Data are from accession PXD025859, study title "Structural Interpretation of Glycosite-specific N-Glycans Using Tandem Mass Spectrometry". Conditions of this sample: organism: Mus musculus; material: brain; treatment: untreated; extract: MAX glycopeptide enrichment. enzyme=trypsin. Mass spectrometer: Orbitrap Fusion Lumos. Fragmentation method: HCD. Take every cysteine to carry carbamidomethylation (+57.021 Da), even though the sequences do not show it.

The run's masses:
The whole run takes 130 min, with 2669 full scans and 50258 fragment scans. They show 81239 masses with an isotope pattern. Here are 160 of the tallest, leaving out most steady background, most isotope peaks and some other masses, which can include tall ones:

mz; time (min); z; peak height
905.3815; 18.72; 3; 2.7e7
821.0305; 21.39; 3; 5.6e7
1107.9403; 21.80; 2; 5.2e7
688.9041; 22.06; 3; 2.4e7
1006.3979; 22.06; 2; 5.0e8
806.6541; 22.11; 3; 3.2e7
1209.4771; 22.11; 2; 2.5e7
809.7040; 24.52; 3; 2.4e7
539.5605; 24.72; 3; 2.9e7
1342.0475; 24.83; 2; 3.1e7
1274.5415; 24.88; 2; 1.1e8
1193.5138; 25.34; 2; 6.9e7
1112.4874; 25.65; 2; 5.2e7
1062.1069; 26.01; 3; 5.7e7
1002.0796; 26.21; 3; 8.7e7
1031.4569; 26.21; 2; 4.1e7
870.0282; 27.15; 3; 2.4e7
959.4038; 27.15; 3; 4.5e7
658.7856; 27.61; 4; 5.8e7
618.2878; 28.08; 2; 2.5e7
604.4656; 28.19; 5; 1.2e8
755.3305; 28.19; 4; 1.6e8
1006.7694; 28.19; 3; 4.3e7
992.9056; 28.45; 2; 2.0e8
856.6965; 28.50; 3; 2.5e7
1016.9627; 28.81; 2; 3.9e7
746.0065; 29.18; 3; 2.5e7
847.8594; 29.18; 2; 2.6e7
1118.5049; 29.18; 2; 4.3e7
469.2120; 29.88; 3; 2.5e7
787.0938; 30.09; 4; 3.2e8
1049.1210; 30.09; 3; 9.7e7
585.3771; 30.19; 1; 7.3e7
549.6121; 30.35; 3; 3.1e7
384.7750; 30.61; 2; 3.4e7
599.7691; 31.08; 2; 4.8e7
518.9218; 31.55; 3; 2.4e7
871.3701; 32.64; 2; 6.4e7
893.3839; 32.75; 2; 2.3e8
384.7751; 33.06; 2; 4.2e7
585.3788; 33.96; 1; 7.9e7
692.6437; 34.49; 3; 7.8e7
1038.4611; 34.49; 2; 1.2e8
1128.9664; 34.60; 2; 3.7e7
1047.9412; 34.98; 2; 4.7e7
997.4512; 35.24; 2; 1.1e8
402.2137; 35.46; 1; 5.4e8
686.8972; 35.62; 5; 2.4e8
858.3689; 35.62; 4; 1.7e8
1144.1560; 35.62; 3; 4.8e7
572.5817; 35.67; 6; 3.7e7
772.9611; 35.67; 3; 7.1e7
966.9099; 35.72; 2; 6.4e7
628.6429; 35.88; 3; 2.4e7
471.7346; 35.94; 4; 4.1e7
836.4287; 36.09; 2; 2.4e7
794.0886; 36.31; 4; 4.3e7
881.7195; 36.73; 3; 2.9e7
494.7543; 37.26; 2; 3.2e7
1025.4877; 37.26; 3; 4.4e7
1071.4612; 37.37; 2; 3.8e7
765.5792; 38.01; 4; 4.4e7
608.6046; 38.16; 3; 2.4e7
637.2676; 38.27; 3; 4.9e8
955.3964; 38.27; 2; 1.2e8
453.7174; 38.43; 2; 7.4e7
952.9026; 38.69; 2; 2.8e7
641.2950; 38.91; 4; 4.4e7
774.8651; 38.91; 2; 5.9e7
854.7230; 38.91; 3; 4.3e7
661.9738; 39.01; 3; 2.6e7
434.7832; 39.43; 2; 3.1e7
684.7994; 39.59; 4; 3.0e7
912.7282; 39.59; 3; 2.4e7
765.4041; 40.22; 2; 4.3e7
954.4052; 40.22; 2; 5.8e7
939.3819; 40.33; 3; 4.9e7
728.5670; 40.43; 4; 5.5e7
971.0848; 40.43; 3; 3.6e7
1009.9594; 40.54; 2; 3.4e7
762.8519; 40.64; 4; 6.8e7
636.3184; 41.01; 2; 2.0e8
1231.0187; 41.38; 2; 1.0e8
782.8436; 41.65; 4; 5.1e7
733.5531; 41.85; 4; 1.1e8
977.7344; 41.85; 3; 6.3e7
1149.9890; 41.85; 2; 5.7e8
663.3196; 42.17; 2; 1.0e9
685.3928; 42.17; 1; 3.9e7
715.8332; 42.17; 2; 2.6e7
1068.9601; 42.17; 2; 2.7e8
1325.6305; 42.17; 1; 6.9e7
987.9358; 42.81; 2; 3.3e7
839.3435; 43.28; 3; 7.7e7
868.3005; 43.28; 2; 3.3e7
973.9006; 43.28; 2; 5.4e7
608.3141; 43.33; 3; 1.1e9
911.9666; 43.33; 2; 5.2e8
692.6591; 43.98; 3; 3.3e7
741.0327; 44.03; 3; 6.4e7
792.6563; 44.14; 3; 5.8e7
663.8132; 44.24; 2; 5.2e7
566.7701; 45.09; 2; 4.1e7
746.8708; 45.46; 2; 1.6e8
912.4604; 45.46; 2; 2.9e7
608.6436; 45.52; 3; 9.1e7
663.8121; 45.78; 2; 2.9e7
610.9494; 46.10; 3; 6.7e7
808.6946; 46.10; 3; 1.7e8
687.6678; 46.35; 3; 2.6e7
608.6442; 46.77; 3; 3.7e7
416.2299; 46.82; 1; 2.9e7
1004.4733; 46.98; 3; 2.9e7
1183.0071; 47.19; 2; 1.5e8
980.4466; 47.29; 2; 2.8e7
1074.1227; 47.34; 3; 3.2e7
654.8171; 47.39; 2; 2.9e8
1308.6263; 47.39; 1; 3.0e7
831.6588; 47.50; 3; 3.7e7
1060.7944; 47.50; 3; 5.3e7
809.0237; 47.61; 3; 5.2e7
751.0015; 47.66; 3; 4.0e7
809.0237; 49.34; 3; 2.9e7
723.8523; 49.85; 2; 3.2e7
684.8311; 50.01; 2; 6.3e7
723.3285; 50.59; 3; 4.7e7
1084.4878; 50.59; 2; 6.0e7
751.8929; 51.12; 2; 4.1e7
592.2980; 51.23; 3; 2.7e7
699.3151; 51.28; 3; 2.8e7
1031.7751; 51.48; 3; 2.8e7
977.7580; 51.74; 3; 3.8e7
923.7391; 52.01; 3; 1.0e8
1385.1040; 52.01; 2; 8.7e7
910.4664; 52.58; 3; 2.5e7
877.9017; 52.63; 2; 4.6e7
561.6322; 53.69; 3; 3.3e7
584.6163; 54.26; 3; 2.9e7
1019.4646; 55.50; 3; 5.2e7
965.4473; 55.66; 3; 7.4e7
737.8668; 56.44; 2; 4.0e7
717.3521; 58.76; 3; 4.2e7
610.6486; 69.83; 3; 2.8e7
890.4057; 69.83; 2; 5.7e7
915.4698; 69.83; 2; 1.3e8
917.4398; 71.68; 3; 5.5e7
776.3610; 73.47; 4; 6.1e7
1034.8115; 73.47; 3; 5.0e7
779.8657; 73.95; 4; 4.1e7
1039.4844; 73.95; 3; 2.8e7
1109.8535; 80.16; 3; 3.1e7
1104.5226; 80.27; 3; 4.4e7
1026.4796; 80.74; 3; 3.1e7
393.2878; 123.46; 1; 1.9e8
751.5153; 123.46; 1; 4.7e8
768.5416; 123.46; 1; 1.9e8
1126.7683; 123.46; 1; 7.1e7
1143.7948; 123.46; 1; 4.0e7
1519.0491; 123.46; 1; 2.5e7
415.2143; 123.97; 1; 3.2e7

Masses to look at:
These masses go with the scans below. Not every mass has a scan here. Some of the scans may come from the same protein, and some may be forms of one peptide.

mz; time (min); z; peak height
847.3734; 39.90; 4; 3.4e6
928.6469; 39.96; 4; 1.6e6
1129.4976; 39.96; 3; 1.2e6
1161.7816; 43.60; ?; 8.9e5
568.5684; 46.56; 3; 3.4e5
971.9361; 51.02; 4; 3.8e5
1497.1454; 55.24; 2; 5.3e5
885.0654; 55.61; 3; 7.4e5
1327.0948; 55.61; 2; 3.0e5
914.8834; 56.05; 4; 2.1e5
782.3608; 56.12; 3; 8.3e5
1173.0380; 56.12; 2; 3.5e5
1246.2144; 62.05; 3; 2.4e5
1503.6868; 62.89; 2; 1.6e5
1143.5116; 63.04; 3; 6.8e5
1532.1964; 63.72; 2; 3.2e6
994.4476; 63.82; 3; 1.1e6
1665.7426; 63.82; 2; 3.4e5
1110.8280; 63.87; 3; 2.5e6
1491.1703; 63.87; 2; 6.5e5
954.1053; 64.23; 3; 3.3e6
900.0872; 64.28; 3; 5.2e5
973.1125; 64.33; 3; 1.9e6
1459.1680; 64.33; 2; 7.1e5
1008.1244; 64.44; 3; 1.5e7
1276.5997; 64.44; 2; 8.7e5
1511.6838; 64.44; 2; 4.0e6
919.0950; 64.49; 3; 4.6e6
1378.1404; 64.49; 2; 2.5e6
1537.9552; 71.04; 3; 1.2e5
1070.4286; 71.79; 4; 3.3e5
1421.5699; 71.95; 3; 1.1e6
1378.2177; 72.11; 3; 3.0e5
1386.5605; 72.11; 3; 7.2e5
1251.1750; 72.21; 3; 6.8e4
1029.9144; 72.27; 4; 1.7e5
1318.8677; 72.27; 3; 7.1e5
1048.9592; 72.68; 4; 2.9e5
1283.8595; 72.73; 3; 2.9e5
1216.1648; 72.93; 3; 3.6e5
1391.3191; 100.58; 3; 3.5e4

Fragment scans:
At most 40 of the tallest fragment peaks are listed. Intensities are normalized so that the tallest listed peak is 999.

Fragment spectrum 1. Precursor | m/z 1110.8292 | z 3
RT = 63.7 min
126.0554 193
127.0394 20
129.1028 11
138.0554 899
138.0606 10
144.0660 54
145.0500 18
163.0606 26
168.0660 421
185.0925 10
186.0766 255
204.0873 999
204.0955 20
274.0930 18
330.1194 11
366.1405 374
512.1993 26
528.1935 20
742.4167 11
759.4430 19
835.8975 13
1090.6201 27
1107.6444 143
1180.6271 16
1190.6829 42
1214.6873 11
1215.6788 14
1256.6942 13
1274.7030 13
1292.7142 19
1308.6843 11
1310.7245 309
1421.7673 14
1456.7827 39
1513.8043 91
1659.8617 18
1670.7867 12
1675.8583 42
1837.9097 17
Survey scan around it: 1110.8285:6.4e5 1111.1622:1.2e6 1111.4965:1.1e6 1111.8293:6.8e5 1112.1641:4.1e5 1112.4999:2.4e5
Fragment ions: no assignments
Peptide call: no peptide assigned

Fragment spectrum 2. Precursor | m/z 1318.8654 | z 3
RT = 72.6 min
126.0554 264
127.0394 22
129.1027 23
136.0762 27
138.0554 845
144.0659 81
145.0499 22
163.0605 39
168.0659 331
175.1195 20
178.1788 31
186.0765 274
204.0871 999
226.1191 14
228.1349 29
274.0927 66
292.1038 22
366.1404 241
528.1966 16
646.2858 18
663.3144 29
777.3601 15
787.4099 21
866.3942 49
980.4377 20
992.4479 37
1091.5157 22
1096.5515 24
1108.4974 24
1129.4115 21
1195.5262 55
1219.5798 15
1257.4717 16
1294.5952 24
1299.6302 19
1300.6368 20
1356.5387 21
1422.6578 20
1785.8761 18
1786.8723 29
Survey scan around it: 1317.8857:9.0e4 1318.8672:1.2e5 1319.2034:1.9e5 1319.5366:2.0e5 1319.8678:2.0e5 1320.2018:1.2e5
Fragment ions: 204.0871 [oxonium HexNAc]; 138.0554 [oxonium HexNAc fragment]; 168.0659 [oxonium HexNAc-2H2O]; 186.0765 [oxonium HexNAc-H2O]; 366.1404 [oxonium HexHexNAc]; 144.0659 [oxonium HexNAc fragment]; 274.0927 [oxonium NeuAc-H2O]; 992.4479 [y10]; 663.3144 [y6]; 1294.5952 [Y1]; 129.1027 [y1-H2O]; 292.1038 [oxonium NeuAc]; 1091.5157 [Y0]; 646.2858 [y6-NH3]; 528.1966 [oxonium Hex2HexNAc]; 777.3601 [y7]; 226.1191 [b3-H2O]
Peptide call: VSGANPMSSNK with an N-glycan of about 2862 Da, composition not settled, taking the precursor as the M+1 isotope peak
Chance of being right: 90%
Protein: Thy-1 membrane glycoprotein (Thy1, P01831)

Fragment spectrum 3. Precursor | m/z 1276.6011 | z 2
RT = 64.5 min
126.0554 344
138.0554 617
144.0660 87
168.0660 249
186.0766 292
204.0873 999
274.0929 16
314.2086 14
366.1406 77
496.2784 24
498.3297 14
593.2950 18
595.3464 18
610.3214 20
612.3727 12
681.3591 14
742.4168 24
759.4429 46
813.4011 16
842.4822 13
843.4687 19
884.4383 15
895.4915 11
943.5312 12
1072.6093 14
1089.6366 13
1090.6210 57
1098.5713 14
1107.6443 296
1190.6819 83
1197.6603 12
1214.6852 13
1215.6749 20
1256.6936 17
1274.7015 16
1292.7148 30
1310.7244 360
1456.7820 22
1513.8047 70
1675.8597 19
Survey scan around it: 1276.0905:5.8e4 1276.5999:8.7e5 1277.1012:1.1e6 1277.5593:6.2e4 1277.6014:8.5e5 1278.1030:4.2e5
Fragment ions: 204.0873 [oxonium HexNAc]; 138.0554 [oxonium HexNAc fragment]; 1310.7244 [Y1]; 1107.6443 [Y0]; 186.0766 [oxonium HexNAc-H2O]; 168.0660 [oxonium HexNAc-2H2O]; 144.0660 [oxonium HexNAc fragment]; 366.1406 [oxonium HexHexNAc]; 1513.8047 [Y2]; 759.4429 [b7]; 742.4168 [b7-NH3]; 496.2784 [y4]; 1456.7820 [Y1+Fuc]; 610.3214 [y5]; 843.4687 [b8-NH3]; 1675.8597 [Y3]; 593.2950 [y5-NH3]; 595.3464 [b6-NH3]; 314.2086 [b3]; 498.3297 [b5]; 681.3591 [y6]; 842.4822 [b8-H2O]; 612.3727 [b6]; 943.5312 [b9-H2O]; 895.4915 [y8]
Peptide call: VLTLANFTTK, glycosylated (about 1445 Da of glycan, composition uncertain)
Chance of being right: 90%
Protein: Thy-1 membrane glycoprotein (Thy1, P01831)

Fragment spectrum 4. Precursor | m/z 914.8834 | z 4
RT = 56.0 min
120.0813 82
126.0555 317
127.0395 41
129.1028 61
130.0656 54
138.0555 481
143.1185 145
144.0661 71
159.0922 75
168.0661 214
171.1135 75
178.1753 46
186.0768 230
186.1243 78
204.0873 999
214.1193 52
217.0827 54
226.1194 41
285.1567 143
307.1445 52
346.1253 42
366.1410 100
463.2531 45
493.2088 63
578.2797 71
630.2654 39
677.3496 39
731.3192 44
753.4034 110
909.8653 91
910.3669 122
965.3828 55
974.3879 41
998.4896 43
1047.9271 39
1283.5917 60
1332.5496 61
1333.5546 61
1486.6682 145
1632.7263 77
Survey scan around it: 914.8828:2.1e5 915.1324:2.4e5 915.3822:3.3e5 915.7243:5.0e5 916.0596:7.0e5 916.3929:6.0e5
Fragment ions: 143.1185 [a2]; 285.1567 [b3]; 910.3669 [y17++ isotope]; 909.8653 [y17++]; 120.0813 [imm F]; 171.1135 [b2]; 159.0922 [imm W]; 493.2088 [y4]; 1333.5546 [y12 isotope]; 129.1028 [y1-H2O]; 1332.5496 [y12]; 965.3828 [y18-H2O++]; 307.1445 [y2]; 731.3192 [y6]; 346.1253 [internal SEE]; 974.3879 [y18++]; 1047.9271 [y19++]; 630.2654 [y5]
Peptide call: AVNVSEESEWTENSFQ(+0.98)GGQEDGGDDKETHGECK
Chance of being right: 40%
Runners-up: AVNVSEESEWTENSFQGGQ(+0.98)EDGGDDKETHGECK - 30%; AVNVSEESEWTENSFQGGQEDGGDDKETHGECK picked at isotope +1 - 10%; other - 20%
Protein: Protein phosphatase 1E (Ppm1e, Q80TL0)

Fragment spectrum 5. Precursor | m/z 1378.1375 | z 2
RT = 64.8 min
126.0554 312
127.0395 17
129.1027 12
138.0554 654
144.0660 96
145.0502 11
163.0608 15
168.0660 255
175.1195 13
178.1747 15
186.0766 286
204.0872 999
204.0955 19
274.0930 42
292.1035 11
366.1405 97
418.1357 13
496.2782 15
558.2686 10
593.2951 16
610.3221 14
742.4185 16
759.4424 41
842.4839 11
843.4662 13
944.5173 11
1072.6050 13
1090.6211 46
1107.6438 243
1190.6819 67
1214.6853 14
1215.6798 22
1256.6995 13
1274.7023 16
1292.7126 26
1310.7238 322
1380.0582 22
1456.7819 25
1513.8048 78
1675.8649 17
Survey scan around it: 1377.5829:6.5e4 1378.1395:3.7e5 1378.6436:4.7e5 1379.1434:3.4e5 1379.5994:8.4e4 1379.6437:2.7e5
Fragment ions: 204.0872 [oxonium HexNAc]; 138.0554 [oxonium HexNAc fragment]; 1310.7238 [Y1]; 186.0766 [oxonium HexNAc-H2O]; 168.0660 [oxonium HexNAc-2H2O]; 1107.6438 [Y0]; 366.1405 [oxonium HexHexNAc]; 144.0660 [oxonium HexNAc fragment]; 1513.8048 [Y2]; 759.4424 [b7]; 1456.7819 [Y1+Fuc]; 1675.8649 [Y3]; 593.2951 [y5-NH3]; 742.4185 [b7-NH3]; 496.2782 [y4]; 610.3221 [y5]; 843.4662 [b8-NH3]; 129.1027 [y1-H2O]; 842.4839 [b8-H2O]; 944.5173 [b9-NH3]
Peptide call: VLTLANFTTK plus an N-glycan near 1648 Da; its composition is open
Chance of being right: 90%
Protein: Thy-1 membrane glycoprotein (Thy1, P01831)

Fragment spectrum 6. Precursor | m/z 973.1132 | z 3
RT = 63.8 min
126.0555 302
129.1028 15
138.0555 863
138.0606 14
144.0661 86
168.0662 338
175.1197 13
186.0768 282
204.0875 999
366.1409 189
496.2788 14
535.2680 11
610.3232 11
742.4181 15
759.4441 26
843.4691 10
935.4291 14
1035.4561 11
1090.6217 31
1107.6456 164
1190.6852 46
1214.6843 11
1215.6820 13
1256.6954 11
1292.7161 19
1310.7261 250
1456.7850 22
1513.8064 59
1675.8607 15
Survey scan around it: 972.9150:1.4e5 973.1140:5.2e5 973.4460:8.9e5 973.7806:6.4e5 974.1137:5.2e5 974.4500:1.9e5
Fragment ions: 204.0875 [oxonium HexNAc]; 138.0555 [oxonium HexNAc fragment]; 168.0662 [oxonium HexNAc-2H2O]; 186.0768 [oxonium HexNAc-H2O]; 1310.7261 [Y1]; 366.1409 [oxonium HexHexNAc]; 1107.6456 [Y0]; 144.0661 [oxonium HexNAc fragment]; 1513.8064 [Y2]; 759.4441 [b7]; 1456.7850 [Y1+Fuc]; 1675.8607 [Y3]; 129.1028 [y1-H2O]; 742.4181 [b7-NH3]; 496.2788 [y4]; 610.3232 [y5]; 843.4691 [b8-NH3]
Peptide call: VLTLAN(+1809.67)FTTK
Chance of being right: 90%
Protein: Thy-1 membrane glycoprotein (Thy1, P01831)

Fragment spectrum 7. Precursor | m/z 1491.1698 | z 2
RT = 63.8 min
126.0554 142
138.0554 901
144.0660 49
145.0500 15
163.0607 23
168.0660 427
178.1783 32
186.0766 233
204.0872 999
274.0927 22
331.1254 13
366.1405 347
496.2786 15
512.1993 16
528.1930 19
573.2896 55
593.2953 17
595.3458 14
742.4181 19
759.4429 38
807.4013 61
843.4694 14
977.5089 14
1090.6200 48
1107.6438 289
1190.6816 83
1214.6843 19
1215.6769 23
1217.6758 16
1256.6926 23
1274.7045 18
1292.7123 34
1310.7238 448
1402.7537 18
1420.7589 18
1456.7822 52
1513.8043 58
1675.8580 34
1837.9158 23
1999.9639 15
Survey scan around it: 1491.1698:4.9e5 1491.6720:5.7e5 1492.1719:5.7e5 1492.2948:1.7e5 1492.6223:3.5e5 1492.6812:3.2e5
Fragment ions: 204.0872 [oxonium HexNAc]; 138.0554 [oxonium HexNAc fragment]; 1310.7238 [Y1]; 168.0660 [oxonium HexNAc-2H2O]; 366.1405 [oxonium HexHexNAc]; 1107.6438 [Y0]; 186.0766 [oxonium HexNAc-H2O]; 1513.8043 [Y2]; 1456.7822 [Y1+Fuc]; 144.0660 [oxonium HexNAc fragment]; 759.4429 [b7]; 1675.8580 [Y3]; 1837.9158 [Y4]; 742.4181 [b7-NH3]; 528.1930 [oxonium Hex2HexNAc]; 593.2953 [y5-NH3]; 512.1993 [oxonium HexHexNAcFuc]; 1999.9639 [Y5]; 496.2786 [y4]; 595.3458 [b6-NH3]; 843.4694 [b8-NH3]
Peptide call: VLTLANFTTK carrying about 1874 Da of N-glycan of unsettled composition
Chance of being right: 90%
Protein: Thy-1 membrane glycoprotein (Thy1, P01831)

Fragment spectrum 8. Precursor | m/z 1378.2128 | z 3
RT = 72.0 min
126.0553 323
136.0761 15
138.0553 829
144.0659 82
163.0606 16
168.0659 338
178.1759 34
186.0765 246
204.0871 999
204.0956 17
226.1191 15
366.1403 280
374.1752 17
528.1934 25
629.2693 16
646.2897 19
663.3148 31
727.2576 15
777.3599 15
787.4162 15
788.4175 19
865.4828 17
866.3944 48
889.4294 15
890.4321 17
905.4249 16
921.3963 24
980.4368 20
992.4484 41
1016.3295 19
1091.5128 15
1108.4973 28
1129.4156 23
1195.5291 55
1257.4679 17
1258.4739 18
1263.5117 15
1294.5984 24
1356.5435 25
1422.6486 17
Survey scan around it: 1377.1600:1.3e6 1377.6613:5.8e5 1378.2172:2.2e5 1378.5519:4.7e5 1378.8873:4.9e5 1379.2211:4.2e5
Fragment ions: no assignments
Peptide call: no peptide assigned

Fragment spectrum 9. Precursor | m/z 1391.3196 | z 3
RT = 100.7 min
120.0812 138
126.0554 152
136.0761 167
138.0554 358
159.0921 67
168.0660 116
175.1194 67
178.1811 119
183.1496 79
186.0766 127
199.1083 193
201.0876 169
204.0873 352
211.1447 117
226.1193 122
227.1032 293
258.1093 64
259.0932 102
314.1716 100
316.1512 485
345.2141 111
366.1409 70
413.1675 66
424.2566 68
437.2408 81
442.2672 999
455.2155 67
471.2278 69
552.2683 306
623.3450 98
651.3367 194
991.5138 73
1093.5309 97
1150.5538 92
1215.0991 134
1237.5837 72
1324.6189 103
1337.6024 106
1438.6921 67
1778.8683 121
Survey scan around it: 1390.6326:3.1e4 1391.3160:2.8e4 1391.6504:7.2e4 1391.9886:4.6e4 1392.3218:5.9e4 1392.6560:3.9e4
Fragment ions: 442.2672 [y4]; 552.2683 [internal PPELD]; 651.3367 [internal PPELDV]; 120.0812 [imm F]; 1215.0991 [y24++]; 1778.8683 [y18]; 345.2141 [y3]; 437.2408 [internal ELPP]; 424.2566 [y4-H2O]; 159.0921 [imm W]; 1438.6921 [y14]; 455.2155 [internal PELD]
Peptide call: GQEEGGGWDVEEDLELPPELDVPSGVSGSAEDGFFVPPTK
Chance of being right: 60%
Runners-up: other - 40%
Protein: Coatomer subunit alpha (Copa, Q8CIE6), if the peptide is right

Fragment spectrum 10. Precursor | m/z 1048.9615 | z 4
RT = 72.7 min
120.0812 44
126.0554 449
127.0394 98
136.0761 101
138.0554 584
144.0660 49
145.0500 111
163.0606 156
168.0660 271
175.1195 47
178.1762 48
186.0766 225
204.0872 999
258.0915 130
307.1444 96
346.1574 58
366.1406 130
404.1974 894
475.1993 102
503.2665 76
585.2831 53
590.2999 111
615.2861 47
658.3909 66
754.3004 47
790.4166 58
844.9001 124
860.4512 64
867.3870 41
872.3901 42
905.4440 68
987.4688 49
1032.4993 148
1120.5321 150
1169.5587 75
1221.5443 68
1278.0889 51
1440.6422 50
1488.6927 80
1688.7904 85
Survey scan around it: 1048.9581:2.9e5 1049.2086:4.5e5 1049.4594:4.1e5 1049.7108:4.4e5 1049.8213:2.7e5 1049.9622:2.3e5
Fragment ions: no assignments
Peptide call: unknown

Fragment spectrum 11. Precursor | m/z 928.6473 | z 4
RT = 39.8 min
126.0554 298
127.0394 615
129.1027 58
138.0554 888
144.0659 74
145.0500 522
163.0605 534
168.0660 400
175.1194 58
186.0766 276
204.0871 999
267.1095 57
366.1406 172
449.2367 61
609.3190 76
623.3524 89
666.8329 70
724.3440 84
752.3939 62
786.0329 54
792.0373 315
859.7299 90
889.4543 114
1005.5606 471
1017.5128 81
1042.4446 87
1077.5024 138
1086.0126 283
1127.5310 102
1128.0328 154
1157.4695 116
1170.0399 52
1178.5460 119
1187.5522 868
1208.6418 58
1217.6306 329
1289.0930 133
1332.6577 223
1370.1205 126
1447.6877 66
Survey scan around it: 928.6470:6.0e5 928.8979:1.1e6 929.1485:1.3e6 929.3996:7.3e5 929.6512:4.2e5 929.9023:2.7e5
Fragment ions: no assignments
Peptide call: unknown

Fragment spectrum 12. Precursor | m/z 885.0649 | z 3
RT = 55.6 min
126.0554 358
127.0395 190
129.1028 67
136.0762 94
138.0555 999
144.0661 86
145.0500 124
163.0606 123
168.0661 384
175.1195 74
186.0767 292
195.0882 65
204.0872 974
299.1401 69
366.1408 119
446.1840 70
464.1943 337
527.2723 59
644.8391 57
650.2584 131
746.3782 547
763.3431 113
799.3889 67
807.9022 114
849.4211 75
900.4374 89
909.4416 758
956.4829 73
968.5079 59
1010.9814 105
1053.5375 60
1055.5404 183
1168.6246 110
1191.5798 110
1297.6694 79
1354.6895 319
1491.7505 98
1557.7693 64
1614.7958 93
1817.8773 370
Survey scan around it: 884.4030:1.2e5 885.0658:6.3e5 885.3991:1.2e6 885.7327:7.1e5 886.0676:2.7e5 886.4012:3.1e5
Fragment ions: 138.0555 [oxonium HexNAc fragment]; 204.0872 [oxonium HexNAc]; 909.4416 [Y1++]; 168.0661 [oxonium HexNAc-2H2O]; 1817.8773 [Y1]; 464.1943 [b3]; 186.0767 [oxonium HexNAc-H2O]; 650.2584 [b5]; 366.1408 [oxonium HexHexNAc]; 807.9022 [Y0++]; 763.3431 [b6]; 1010.9814 [Y2++]; 136.0762 [imm Y]; 1614.7958 [Y0]; 144.0661 [oxonium HexNAc fragment]; 175.1195 [y1]; 446.1840 [b3-H2O]; 299.1401 [a2]; 195.0882 [internal HG]; 644.8391 [y11++]
Peptide call: YYHGELSYLN(+1038.38)VTR
Chance of being right: 90%
Protein: Cathepsin D (Ctsd, P18242)

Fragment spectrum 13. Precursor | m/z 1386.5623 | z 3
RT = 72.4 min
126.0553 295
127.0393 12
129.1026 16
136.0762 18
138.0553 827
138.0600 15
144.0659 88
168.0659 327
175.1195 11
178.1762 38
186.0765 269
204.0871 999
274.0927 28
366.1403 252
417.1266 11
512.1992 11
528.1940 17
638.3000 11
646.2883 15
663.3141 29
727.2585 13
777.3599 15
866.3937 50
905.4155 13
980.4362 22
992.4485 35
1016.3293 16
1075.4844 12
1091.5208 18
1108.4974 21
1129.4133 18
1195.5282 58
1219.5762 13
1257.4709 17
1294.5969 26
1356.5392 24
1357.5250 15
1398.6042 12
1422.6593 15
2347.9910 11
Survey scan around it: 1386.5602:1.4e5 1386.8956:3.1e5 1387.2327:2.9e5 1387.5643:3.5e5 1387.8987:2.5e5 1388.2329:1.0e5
Fragment ions: no assignments
Peptide call: no confident match

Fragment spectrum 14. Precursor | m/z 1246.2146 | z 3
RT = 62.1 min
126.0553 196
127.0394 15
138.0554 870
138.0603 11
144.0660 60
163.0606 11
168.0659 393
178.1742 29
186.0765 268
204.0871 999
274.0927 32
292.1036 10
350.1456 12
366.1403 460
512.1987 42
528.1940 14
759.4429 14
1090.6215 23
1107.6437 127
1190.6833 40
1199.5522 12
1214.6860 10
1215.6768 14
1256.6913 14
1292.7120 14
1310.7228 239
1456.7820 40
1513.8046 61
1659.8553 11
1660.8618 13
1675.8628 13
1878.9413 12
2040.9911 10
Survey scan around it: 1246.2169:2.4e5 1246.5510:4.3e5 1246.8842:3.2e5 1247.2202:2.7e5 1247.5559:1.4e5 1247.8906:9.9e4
Fragment ions: no assignments
Peptide call: unidentified

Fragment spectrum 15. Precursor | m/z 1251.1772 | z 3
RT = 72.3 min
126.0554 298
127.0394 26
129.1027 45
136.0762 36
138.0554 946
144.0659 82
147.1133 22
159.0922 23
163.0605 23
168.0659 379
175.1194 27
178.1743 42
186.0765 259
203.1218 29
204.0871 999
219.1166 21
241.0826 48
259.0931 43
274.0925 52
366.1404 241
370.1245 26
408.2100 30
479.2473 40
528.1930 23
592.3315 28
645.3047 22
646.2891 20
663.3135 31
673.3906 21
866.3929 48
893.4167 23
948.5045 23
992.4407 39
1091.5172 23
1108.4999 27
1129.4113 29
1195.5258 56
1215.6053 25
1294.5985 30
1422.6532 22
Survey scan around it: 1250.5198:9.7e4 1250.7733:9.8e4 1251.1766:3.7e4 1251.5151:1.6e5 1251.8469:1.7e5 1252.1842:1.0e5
Fragment ions: no assignments
Peptide call: not identified

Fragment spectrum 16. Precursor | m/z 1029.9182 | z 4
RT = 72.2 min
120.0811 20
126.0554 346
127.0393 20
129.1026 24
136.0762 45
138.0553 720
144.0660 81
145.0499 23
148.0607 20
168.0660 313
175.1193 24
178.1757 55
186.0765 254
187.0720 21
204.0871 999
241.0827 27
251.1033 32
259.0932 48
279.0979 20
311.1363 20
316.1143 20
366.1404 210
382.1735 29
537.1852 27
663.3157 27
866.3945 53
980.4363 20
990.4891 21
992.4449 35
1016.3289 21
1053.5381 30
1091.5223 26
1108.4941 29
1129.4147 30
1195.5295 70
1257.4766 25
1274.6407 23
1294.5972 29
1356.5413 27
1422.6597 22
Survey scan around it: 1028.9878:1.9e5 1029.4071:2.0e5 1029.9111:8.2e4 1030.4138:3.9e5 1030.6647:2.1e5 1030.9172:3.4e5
Fragment ions: no assignments
Peptide call: none found

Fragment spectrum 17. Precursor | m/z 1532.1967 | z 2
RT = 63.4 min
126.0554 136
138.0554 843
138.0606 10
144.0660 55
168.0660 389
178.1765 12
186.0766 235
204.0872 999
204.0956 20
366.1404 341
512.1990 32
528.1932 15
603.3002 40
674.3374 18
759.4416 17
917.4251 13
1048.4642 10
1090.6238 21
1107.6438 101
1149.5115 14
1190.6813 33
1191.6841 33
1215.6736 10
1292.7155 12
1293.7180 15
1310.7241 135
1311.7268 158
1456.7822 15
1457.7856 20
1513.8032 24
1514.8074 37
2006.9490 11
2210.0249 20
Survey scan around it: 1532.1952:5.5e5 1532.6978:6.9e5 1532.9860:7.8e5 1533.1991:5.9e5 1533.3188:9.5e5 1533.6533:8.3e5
Fragment ions: no assignments
Peptide call: unidentified

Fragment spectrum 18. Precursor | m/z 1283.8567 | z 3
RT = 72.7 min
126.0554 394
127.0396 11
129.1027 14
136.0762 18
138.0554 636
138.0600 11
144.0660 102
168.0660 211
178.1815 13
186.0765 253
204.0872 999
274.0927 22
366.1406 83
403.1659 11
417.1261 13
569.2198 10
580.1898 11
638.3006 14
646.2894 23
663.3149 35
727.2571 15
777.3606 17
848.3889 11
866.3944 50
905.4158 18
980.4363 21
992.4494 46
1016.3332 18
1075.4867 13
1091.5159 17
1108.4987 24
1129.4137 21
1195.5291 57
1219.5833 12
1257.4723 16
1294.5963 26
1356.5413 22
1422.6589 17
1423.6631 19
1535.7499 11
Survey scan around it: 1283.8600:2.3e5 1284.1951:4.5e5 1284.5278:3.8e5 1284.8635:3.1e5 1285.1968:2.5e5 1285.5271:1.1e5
Fragment ions: no assignments
Peptide call: no confident match

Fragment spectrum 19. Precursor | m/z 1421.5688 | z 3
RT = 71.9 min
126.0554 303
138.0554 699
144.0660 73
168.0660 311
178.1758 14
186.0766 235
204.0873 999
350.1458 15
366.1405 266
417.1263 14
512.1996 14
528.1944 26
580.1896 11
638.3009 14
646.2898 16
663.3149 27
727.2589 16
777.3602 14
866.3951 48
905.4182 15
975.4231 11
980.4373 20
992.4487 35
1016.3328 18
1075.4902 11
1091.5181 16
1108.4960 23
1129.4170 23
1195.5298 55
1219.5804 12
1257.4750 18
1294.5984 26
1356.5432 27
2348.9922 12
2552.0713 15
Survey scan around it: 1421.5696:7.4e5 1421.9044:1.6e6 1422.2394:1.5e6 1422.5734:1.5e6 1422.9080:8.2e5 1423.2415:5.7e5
Fragment ions: no assignments
Peptide call: no confident match

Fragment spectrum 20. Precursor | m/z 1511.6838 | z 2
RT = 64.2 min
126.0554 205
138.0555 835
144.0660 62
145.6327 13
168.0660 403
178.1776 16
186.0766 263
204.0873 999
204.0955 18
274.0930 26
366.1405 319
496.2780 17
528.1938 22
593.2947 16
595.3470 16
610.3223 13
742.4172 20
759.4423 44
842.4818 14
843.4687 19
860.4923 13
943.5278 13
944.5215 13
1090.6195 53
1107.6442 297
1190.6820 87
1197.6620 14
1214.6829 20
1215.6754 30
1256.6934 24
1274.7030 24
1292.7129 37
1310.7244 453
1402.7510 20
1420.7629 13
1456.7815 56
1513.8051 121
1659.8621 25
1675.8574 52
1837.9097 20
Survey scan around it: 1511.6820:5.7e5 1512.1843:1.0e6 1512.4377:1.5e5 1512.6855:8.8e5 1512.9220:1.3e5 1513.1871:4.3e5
Fragment ions: 204.0873 [oxonium HexNAc]; 138.0555 [oxonium HexNAc fragment]; 1310.7244 [Y1]; 168.0660 [oxonium HexNAc-2H2O]; 366.1405 [oxonium HexHexNAc]; 1107.6442 [Y0]; 186.0766 [oxonium HexNAc-H2O]; 1513.8051 [Y2]; 144.0660 [oxonium HexNAc fragment]; 1456.7815 [Y1+Fuc]; 1675.8574 [Y3]; 759.4423 [b7]; 1659.8621 [Y2+Fuc]; 528.1938 [oxonium Hex2HexNAc]; 1837.9097 [Y4]; 742.4172 [b7-NH3]; 843.4687 [b8-NH3]; 496.2780 [y4]; 593.2947 [y5-NH3]; 595.3470 [b6-NH3]; 842.4818 [b8-H2O]; 944.5215 [b9-NH3]; 610.3223 [y5]; 860.4923 [b8]; 943.5278 [b9-H2O]
Peptide call: VLTLANFTTK carrying about 1915 Da of N-glycan of unsettled composition
Chance of being right: 90%
Protein: Thy-1 membrane glycoprotein (Thy1, P01831)

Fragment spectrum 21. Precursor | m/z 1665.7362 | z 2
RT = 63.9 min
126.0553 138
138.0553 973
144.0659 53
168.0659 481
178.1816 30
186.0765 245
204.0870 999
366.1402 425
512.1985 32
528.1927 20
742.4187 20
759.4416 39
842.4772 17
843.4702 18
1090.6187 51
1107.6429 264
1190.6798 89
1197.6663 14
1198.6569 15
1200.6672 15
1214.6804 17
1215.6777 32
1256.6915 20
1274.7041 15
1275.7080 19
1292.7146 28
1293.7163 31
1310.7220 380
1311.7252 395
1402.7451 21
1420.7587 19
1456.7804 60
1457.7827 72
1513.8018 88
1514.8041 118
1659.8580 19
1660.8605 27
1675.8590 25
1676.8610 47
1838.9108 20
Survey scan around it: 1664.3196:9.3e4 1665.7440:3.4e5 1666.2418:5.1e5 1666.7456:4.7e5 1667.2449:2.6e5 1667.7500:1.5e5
Fragment ions: no assignments
Peptide call: unknown

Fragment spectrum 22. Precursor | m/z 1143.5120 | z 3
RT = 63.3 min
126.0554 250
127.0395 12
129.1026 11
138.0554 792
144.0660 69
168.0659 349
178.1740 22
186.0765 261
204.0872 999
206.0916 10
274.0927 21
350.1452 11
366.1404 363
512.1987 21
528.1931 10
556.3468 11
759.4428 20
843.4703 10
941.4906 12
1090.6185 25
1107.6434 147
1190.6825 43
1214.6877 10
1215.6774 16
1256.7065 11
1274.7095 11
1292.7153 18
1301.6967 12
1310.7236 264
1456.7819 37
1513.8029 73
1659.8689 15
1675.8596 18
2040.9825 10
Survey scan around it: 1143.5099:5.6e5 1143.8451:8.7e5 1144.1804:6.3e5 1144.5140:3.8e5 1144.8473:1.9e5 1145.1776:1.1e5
Fragment ions: no assignments
Peptide call: no peptide assigned

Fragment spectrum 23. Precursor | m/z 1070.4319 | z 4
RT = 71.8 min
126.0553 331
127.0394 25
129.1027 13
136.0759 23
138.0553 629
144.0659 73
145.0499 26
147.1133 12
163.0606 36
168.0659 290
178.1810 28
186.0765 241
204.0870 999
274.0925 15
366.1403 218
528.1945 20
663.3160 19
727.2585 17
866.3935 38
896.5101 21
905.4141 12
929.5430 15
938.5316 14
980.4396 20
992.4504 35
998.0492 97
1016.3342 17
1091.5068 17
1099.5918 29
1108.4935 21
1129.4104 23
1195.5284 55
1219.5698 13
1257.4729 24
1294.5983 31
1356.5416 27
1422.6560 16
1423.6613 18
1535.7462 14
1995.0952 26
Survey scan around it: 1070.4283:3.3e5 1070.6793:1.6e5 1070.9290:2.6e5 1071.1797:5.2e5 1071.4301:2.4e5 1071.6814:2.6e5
Fragment ions: no assignments
Peptide call: no peptide assigned

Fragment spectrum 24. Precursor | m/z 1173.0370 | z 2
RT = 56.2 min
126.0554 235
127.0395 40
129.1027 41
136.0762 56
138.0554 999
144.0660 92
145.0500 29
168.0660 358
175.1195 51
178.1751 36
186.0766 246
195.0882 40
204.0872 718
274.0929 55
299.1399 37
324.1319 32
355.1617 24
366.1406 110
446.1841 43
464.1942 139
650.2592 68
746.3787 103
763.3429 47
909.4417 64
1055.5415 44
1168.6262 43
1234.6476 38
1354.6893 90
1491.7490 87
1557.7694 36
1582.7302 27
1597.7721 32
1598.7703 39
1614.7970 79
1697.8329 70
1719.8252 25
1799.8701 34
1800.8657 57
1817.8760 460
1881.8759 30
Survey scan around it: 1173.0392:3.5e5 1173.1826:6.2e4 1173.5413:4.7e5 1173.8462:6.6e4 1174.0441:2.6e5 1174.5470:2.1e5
Fragment ions: 138.0554 [oxonium HexNAc fragment]; 204.0872 [oxonium HexNAc]; 1817.8760 [Y1]; 168.0660 [oxonium HexNAc-2H2O]; 186.0766 [oxonium HexNAc-H2O]; 464.1942 [b3]; 366.1406 [oxonium HexHexNAc]; 144.0660 [oxonium HexNAc fragment]; 1614.7970 [Y0]; 650.2592 [b5]; 909.4417 [Y1++]; 136.0762 [imm Y]; 175.1195 [y1]; 763.3429 [b6]; 446.1841 [b3-H2O]; 195.0882 [internal HG]; 299.1399 [a2]; 324.1319 [internal HGE]
Peptide call: YYHGELSYLNVTR plus an N-glycan near 730 Da; its composition is open
Chance of being right: 90%
Protein: Cathepsin D (Ctsd, P18242)

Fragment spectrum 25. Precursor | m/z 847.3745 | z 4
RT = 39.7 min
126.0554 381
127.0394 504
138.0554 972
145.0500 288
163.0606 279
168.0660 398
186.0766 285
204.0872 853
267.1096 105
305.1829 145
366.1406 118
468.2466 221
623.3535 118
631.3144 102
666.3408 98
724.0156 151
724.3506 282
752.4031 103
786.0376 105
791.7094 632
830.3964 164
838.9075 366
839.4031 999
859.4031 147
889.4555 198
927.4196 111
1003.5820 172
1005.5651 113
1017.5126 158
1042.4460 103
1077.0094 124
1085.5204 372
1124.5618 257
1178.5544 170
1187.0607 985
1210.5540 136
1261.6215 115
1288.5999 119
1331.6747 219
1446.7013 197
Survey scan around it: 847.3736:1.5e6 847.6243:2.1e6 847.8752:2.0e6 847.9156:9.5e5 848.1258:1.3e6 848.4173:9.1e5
Fragment ions: 1187.0607 [Y1++]; 138.0554 [oxonium HexNAc fragment]; 204.0872 [oxonium HexNAc]; 791.7094 [Y1+++]; 168.0660 [oxonium HexNAc-2H2O]; 1085.5204 [Y0++]; 186.0766 [oxonium HexNAc-H2O]; 724.3506 [Y0+++ isotope]; 1331.6747 [y11]; 889.4555 [y7]; 1446.7013 [y12]; 1017.5126 [y8]; 724.0156 [Y0+++]; 859.4031 [Y2+++]; 1288.5999 [Y2++]; 623.3535 [y5]; 366.1406 [oxonium HexHexNAc]; 267.1096 [b2]; 752.4031 [y6]; 666.3408 [y11++]
Peptide call: HENNTKDNSIQHEFSLTR plus an N-glycan near 1216 Da; its composition is open
Chance of being right: 90%
Protein: Thy-1 membrane glycoprotein (Thy1, P01831)

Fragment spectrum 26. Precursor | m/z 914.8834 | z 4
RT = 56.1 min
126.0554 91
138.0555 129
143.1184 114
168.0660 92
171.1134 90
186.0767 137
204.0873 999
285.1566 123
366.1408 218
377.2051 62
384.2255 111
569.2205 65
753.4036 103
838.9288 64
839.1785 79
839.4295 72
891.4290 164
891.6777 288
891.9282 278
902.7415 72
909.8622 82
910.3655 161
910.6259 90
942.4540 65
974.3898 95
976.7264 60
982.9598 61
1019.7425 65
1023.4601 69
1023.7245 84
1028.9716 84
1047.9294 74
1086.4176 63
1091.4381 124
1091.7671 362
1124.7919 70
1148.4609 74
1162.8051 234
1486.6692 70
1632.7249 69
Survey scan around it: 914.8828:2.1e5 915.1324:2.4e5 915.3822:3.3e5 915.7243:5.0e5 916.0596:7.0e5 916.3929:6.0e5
Fragment ions: 1091.7671 [y29+++]; 1162.8051 [y31+++]; 910.3655 [y17++]; 1091.4381 [y20++]; 285.1566 [b3]; 143.1184 [a2]; 384.2255 [b4]; 974.3898 [y18++]; 910.6259 [precursor-NH3++++]; 171.1134 [b2]; 1148.4609 [y21++]; 1047.9294 [y19++]; 1124.7919 [y30+++]; 569.2205 [y15+++]; 1019.7425 [y27+++]; 976.7264 [y26+++]
Peptide call: AVNVSEESEWTENSFQGGQ(+0.98)EDGGDDKETHGECK
Chance of being right: 45%
Runners-up: AVNVSEESEWTENSFQ(+0.98)GGQEDGGDDKETHGECK - 25%; other - 30%
Same sequence; the site is what is uncertain.
Protein: Protein phosphatase 1E (Ppm1e, Q80TL0), if the peptide is right

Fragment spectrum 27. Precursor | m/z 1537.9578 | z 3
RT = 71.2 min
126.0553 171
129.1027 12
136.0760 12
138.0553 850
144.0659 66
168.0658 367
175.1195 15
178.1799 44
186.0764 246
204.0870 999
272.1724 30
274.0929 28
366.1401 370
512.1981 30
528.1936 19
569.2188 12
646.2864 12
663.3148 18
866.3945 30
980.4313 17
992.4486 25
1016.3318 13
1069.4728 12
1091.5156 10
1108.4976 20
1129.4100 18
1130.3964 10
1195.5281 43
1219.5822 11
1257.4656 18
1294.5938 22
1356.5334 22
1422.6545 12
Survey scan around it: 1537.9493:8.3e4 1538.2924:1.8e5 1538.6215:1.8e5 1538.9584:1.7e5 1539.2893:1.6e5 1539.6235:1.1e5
Fragment ions: no assignments
Peptide call: no reliable match

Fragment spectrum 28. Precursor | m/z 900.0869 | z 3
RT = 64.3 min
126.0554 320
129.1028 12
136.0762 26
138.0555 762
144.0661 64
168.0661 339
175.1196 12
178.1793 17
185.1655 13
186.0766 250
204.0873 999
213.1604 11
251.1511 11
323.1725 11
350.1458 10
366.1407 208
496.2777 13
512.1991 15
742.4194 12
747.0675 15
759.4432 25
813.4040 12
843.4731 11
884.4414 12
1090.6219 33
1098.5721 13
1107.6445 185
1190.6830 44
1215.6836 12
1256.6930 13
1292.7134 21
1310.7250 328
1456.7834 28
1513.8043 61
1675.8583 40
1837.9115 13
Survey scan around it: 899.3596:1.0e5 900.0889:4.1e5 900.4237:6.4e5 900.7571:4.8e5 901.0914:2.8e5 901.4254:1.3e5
Fragment ions: 204.0873 [oxonium HexNAc]; 138.0555 [oxonium HexNAc fragment]; 168.0661 [oxonium HexNAc-2H2O]; 1310.7250 [Y1]; 186.0766 [oxonium HexNAc-H2O]; 366.1407 [oxonium HexHexNAc]; 1107.6445 [Y0]; 144.0661 [oxonium HexNAc fragment]; 1513.8043 [Y2]; 1675.8583 [Y3]; 1456.7834 [Y1+Fuc]; 759.4432 [b7]; 512.1991 [oxonium HexHexNAcFuc]; 185.1655 [a2]; 496.2777 [y4]; 1837.9115 [Y4]; 742.4194 [b7-NH3]; 129.1028 [y1-H2O]; 213.1604 [b2]; 843.4731 [b8-NH3]
Peptide call: VLTLANFTTK carrying about 1591 Da of N-glycan of unsettled composition
Chance of being right: 90%
Protein: Thy-1 membrane glycoprotein (Thy1, P01831)

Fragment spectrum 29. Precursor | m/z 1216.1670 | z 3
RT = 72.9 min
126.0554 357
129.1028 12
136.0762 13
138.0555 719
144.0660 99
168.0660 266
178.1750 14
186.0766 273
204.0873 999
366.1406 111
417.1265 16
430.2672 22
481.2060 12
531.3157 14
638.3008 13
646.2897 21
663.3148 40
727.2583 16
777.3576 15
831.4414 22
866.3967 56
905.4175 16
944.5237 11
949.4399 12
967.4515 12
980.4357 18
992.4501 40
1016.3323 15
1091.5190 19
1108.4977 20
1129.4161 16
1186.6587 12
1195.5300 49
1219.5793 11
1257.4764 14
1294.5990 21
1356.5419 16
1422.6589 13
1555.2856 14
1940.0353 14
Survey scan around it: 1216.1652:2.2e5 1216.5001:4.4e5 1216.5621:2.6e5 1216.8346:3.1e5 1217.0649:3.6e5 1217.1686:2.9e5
Fragment ions: 204.0873 [oxonium HexNAc]; 138.0555 [oxonium HexNAc fragment]; 186.0766 [oxonium HexNAc-H2O]; 168.0660 [oxonium HexNAc-2H2O]; 366.1406 [oxonium HexHexNAc]; 144.0660 [oxonium HexNAc fragment]; 663.3148 [y6]; 992.4501 [y10]; 646.2897 [y6-NH3]; 1294.5990 [Y1]; 1091.5190 [Y0]; 905.4175 [y9]; 777.3576 [y7]; 129.1028 [y1-H2O]
Peptide call: VSGANPMSSNK plus an N-glycan near 2555 Da; its composition is open
Chance of being right: 90%
Protein: Thy-1 membrane glycoprotein (Thy1, P01831)

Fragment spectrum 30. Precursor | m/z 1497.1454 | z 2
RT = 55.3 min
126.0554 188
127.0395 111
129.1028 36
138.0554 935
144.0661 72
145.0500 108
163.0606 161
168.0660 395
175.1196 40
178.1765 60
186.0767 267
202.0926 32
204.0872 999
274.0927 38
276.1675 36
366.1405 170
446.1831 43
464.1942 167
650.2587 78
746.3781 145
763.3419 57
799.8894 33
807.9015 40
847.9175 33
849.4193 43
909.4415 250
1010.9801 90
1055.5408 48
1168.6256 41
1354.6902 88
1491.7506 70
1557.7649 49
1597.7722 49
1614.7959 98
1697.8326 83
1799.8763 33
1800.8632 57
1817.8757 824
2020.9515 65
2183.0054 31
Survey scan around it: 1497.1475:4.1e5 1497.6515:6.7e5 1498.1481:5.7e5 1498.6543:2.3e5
Fragment ions: 204.0872 [oxonium HexNAc]; 138.0554 [oxonium HexNAc fragment]; 1817.8757 [Y1]; 168.0660 [oxonium HexNAc-2H2O]; 186.0767 [oxonium HexNAc-H2O]; 909.4415 [Y1++]; 366.1405 [oxonium HexHexNAc]; 464.1942 [b3]; 1614.7959 [Y0]; 1010.9801 [Y2++]; 650.2587 [b5]; 144.0661 [oxonium HexNAc fragment]; 2020.9515 [Y2]; 763.3419 [b6]; 446.1831 [b3-H2O]; 175.1196 [y1]; 807.9015 [Y0++]; 276.1675 [y2]; 2183.0054 [Y3]
Peptide call: YYHGELSYLN(+1378.48)VTR
Chance of being right: 90%
Protein: Cathepsin D (Ctsd, P18242)

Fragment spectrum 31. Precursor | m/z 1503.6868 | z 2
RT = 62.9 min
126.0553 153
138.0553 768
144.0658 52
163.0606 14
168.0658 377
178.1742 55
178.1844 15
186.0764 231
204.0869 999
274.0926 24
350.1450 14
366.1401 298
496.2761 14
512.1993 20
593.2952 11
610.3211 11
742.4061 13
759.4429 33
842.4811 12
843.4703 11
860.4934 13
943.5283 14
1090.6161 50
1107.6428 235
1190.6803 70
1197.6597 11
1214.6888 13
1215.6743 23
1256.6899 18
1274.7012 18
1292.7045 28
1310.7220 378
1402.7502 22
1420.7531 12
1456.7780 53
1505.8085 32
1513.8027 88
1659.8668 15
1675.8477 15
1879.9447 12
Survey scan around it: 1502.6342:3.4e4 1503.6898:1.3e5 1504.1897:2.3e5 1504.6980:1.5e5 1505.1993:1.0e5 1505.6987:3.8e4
Fragment ions: 204.0869 [oxonium HexNAc]; 138.0553 [oxonium HexNAc fragment]; 1310.7220 [Y1]; 168.0658 [oxonium HexNAc-2H2O]; 366.1401 [oxonium HexHexNAc]; 1107.6428 [Y0]; 186.0764 [oxonium HexNAc-H2O]; 1513.8027 [Y2]; 1456.7780 [Y1+Fuc]; 144.0658 [oxonium HexNAc fragment]; 759.4429 [b7]; 512.1993 [oxonium HexHexNAcFuc]; 1675.8477 [Y3]; 1659.8668 [Y2+Fuc]; 943.5283 [b9-H2O]; 496.2761 [y4]; 742.4061 [b7-NH3]; 860.4934 [b8]; 842.4811 [b8-H2O]; 610.3211 [y5]; 843.4703 [b8-NH3]; 593.2952 [y5-NH3]
Peptide call: VLTLANFTTK plus an N-glycan near 1899 Da; its composition is open
Chance of being right: 90%
Protein: Thy-1 membrane glycoprotein (Thy1, P01831)

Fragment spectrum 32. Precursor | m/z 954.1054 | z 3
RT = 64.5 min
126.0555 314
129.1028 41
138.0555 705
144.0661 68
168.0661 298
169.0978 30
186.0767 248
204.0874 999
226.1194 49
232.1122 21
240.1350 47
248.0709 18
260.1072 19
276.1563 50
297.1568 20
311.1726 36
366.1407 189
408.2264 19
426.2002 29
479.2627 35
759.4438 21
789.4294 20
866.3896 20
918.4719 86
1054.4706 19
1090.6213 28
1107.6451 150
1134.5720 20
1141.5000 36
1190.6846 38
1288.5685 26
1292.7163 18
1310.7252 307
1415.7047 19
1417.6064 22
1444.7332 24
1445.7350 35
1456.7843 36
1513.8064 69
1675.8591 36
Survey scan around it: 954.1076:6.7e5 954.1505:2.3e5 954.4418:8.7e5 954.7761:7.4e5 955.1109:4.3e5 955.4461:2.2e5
Fragment ions: no assignments
Peptide call: unidentified

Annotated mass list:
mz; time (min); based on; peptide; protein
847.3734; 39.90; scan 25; HENNTKDNSIQHEFSLTR plus an N-glycan near 1216 Da; its composition is open; Thy1
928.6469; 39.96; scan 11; unassigned; -
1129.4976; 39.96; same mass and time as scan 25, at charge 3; HENNTKDNSIQHEFSLTR plus an N-glycan near 1216 Da; its composition is open; Thy1
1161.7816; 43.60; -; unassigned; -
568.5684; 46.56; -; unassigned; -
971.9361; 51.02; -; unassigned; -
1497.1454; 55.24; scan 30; YYHGELSYLN(+1378.48)VTR; Ctsd
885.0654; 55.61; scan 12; YYHGELSYLN(+1038.38)VTR; Ctsd
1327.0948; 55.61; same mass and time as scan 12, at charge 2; YYHGELSYLN(+1038.38)VTR; Ctsd
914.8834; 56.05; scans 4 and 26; AVNVSEESEWTENSFQGGQ(+0.98)EDGGDDKETHGECK (only a guess); Ppm1e, if the peptide is right
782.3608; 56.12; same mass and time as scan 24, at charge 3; YYHGELSYLNVTR with an N-glycan of about 730 Da, composition not settled; Ctsd
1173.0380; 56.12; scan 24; YYHGELSYLNVTR, glycosylated (about 730 Da of glycan, composition uncertain); Ctsd
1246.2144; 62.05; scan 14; unassigned; -
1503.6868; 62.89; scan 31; VLTLANFTTK carrying about 1899 Da of N-glycan of unsettled composition; Thy1
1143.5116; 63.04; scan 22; unassigned; -
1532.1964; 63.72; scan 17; unassigned; -
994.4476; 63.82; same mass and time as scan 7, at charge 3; VLTLANFTTK carrying about 1874 Da of N-glycan of unsettled composition; Thy1
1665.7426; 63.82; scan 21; unassigned; -
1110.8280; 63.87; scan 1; unassigned; -
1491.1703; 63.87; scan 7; VLTLANFTTK carrying about 1874 Da of N-glycan of unsettled composition; Thy1
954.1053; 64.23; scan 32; unassigned; -
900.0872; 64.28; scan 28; VLTLANFTTK with an N-glycan of about 1591 Da, composition not settled; Thy1
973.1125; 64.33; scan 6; VLTLAN(+1809.67)FTTK; Thy1
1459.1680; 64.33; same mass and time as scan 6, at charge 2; VLTLAN(+1809.67)FTTK; Thy1
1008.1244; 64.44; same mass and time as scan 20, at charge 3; VLTLANFTTK, glycosylated (about 1915 Da of glycan, composition uncertain); Thy1
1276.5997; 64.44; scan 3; VLTLANFTTK, glycosylated (about 1445 Da of glycan, composition uncertain); Thy1
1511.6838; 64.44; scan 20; VLTLANFTTK plus an N-glycan near 1915 Da; its composition is open; Thy1
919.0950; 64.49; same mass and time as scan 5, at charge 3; VLTLANFTTK plus an N-glycan near 1648 Da; its composition is open; Thy1
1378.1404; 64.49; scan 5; VLTLANFTTK carrying about 1648 Da of N-glycan of unsettled composition; Thy1
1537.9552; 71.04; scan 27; unassigned; -
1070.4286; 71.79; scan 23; unassigned; -
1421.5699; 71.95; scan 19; unassigned; -
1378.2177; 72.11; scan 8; unassigned; -
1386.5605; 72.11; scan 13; unassigned; -
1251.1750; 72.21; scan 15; unassigned; -
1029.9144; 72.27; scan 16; unassigned; -
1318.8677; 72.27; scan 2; VSGANPMSSNK plus an N-glycan near 2862 Da; its composition is open, taking the precursor as the M+1 isotope peak; Thy1
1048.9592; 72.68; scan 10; unassigned; -
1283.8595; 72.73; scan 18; unassigned; -
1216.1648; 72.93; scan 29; VSGANPMSSNK plus an N-glycan near 2555 Da; its composition is open; Thy1
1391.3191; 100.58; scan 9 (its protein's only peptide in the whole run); GQEEGGGWDVEEDLELPPELDVPSGVSGSAEDGFFVPPTK (uncertain); Copa, if the peptide is right (rests on one peptide)

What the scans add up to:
- Scans 2, 3, 5, 6, 7, 20, 25, 28, 29 and 31: 3 peptides of Thy-1 membrane glycoprotein (Thy1, P01831). These scans cover residues 40-57, 89-98 and 109-119 of its 162 residues.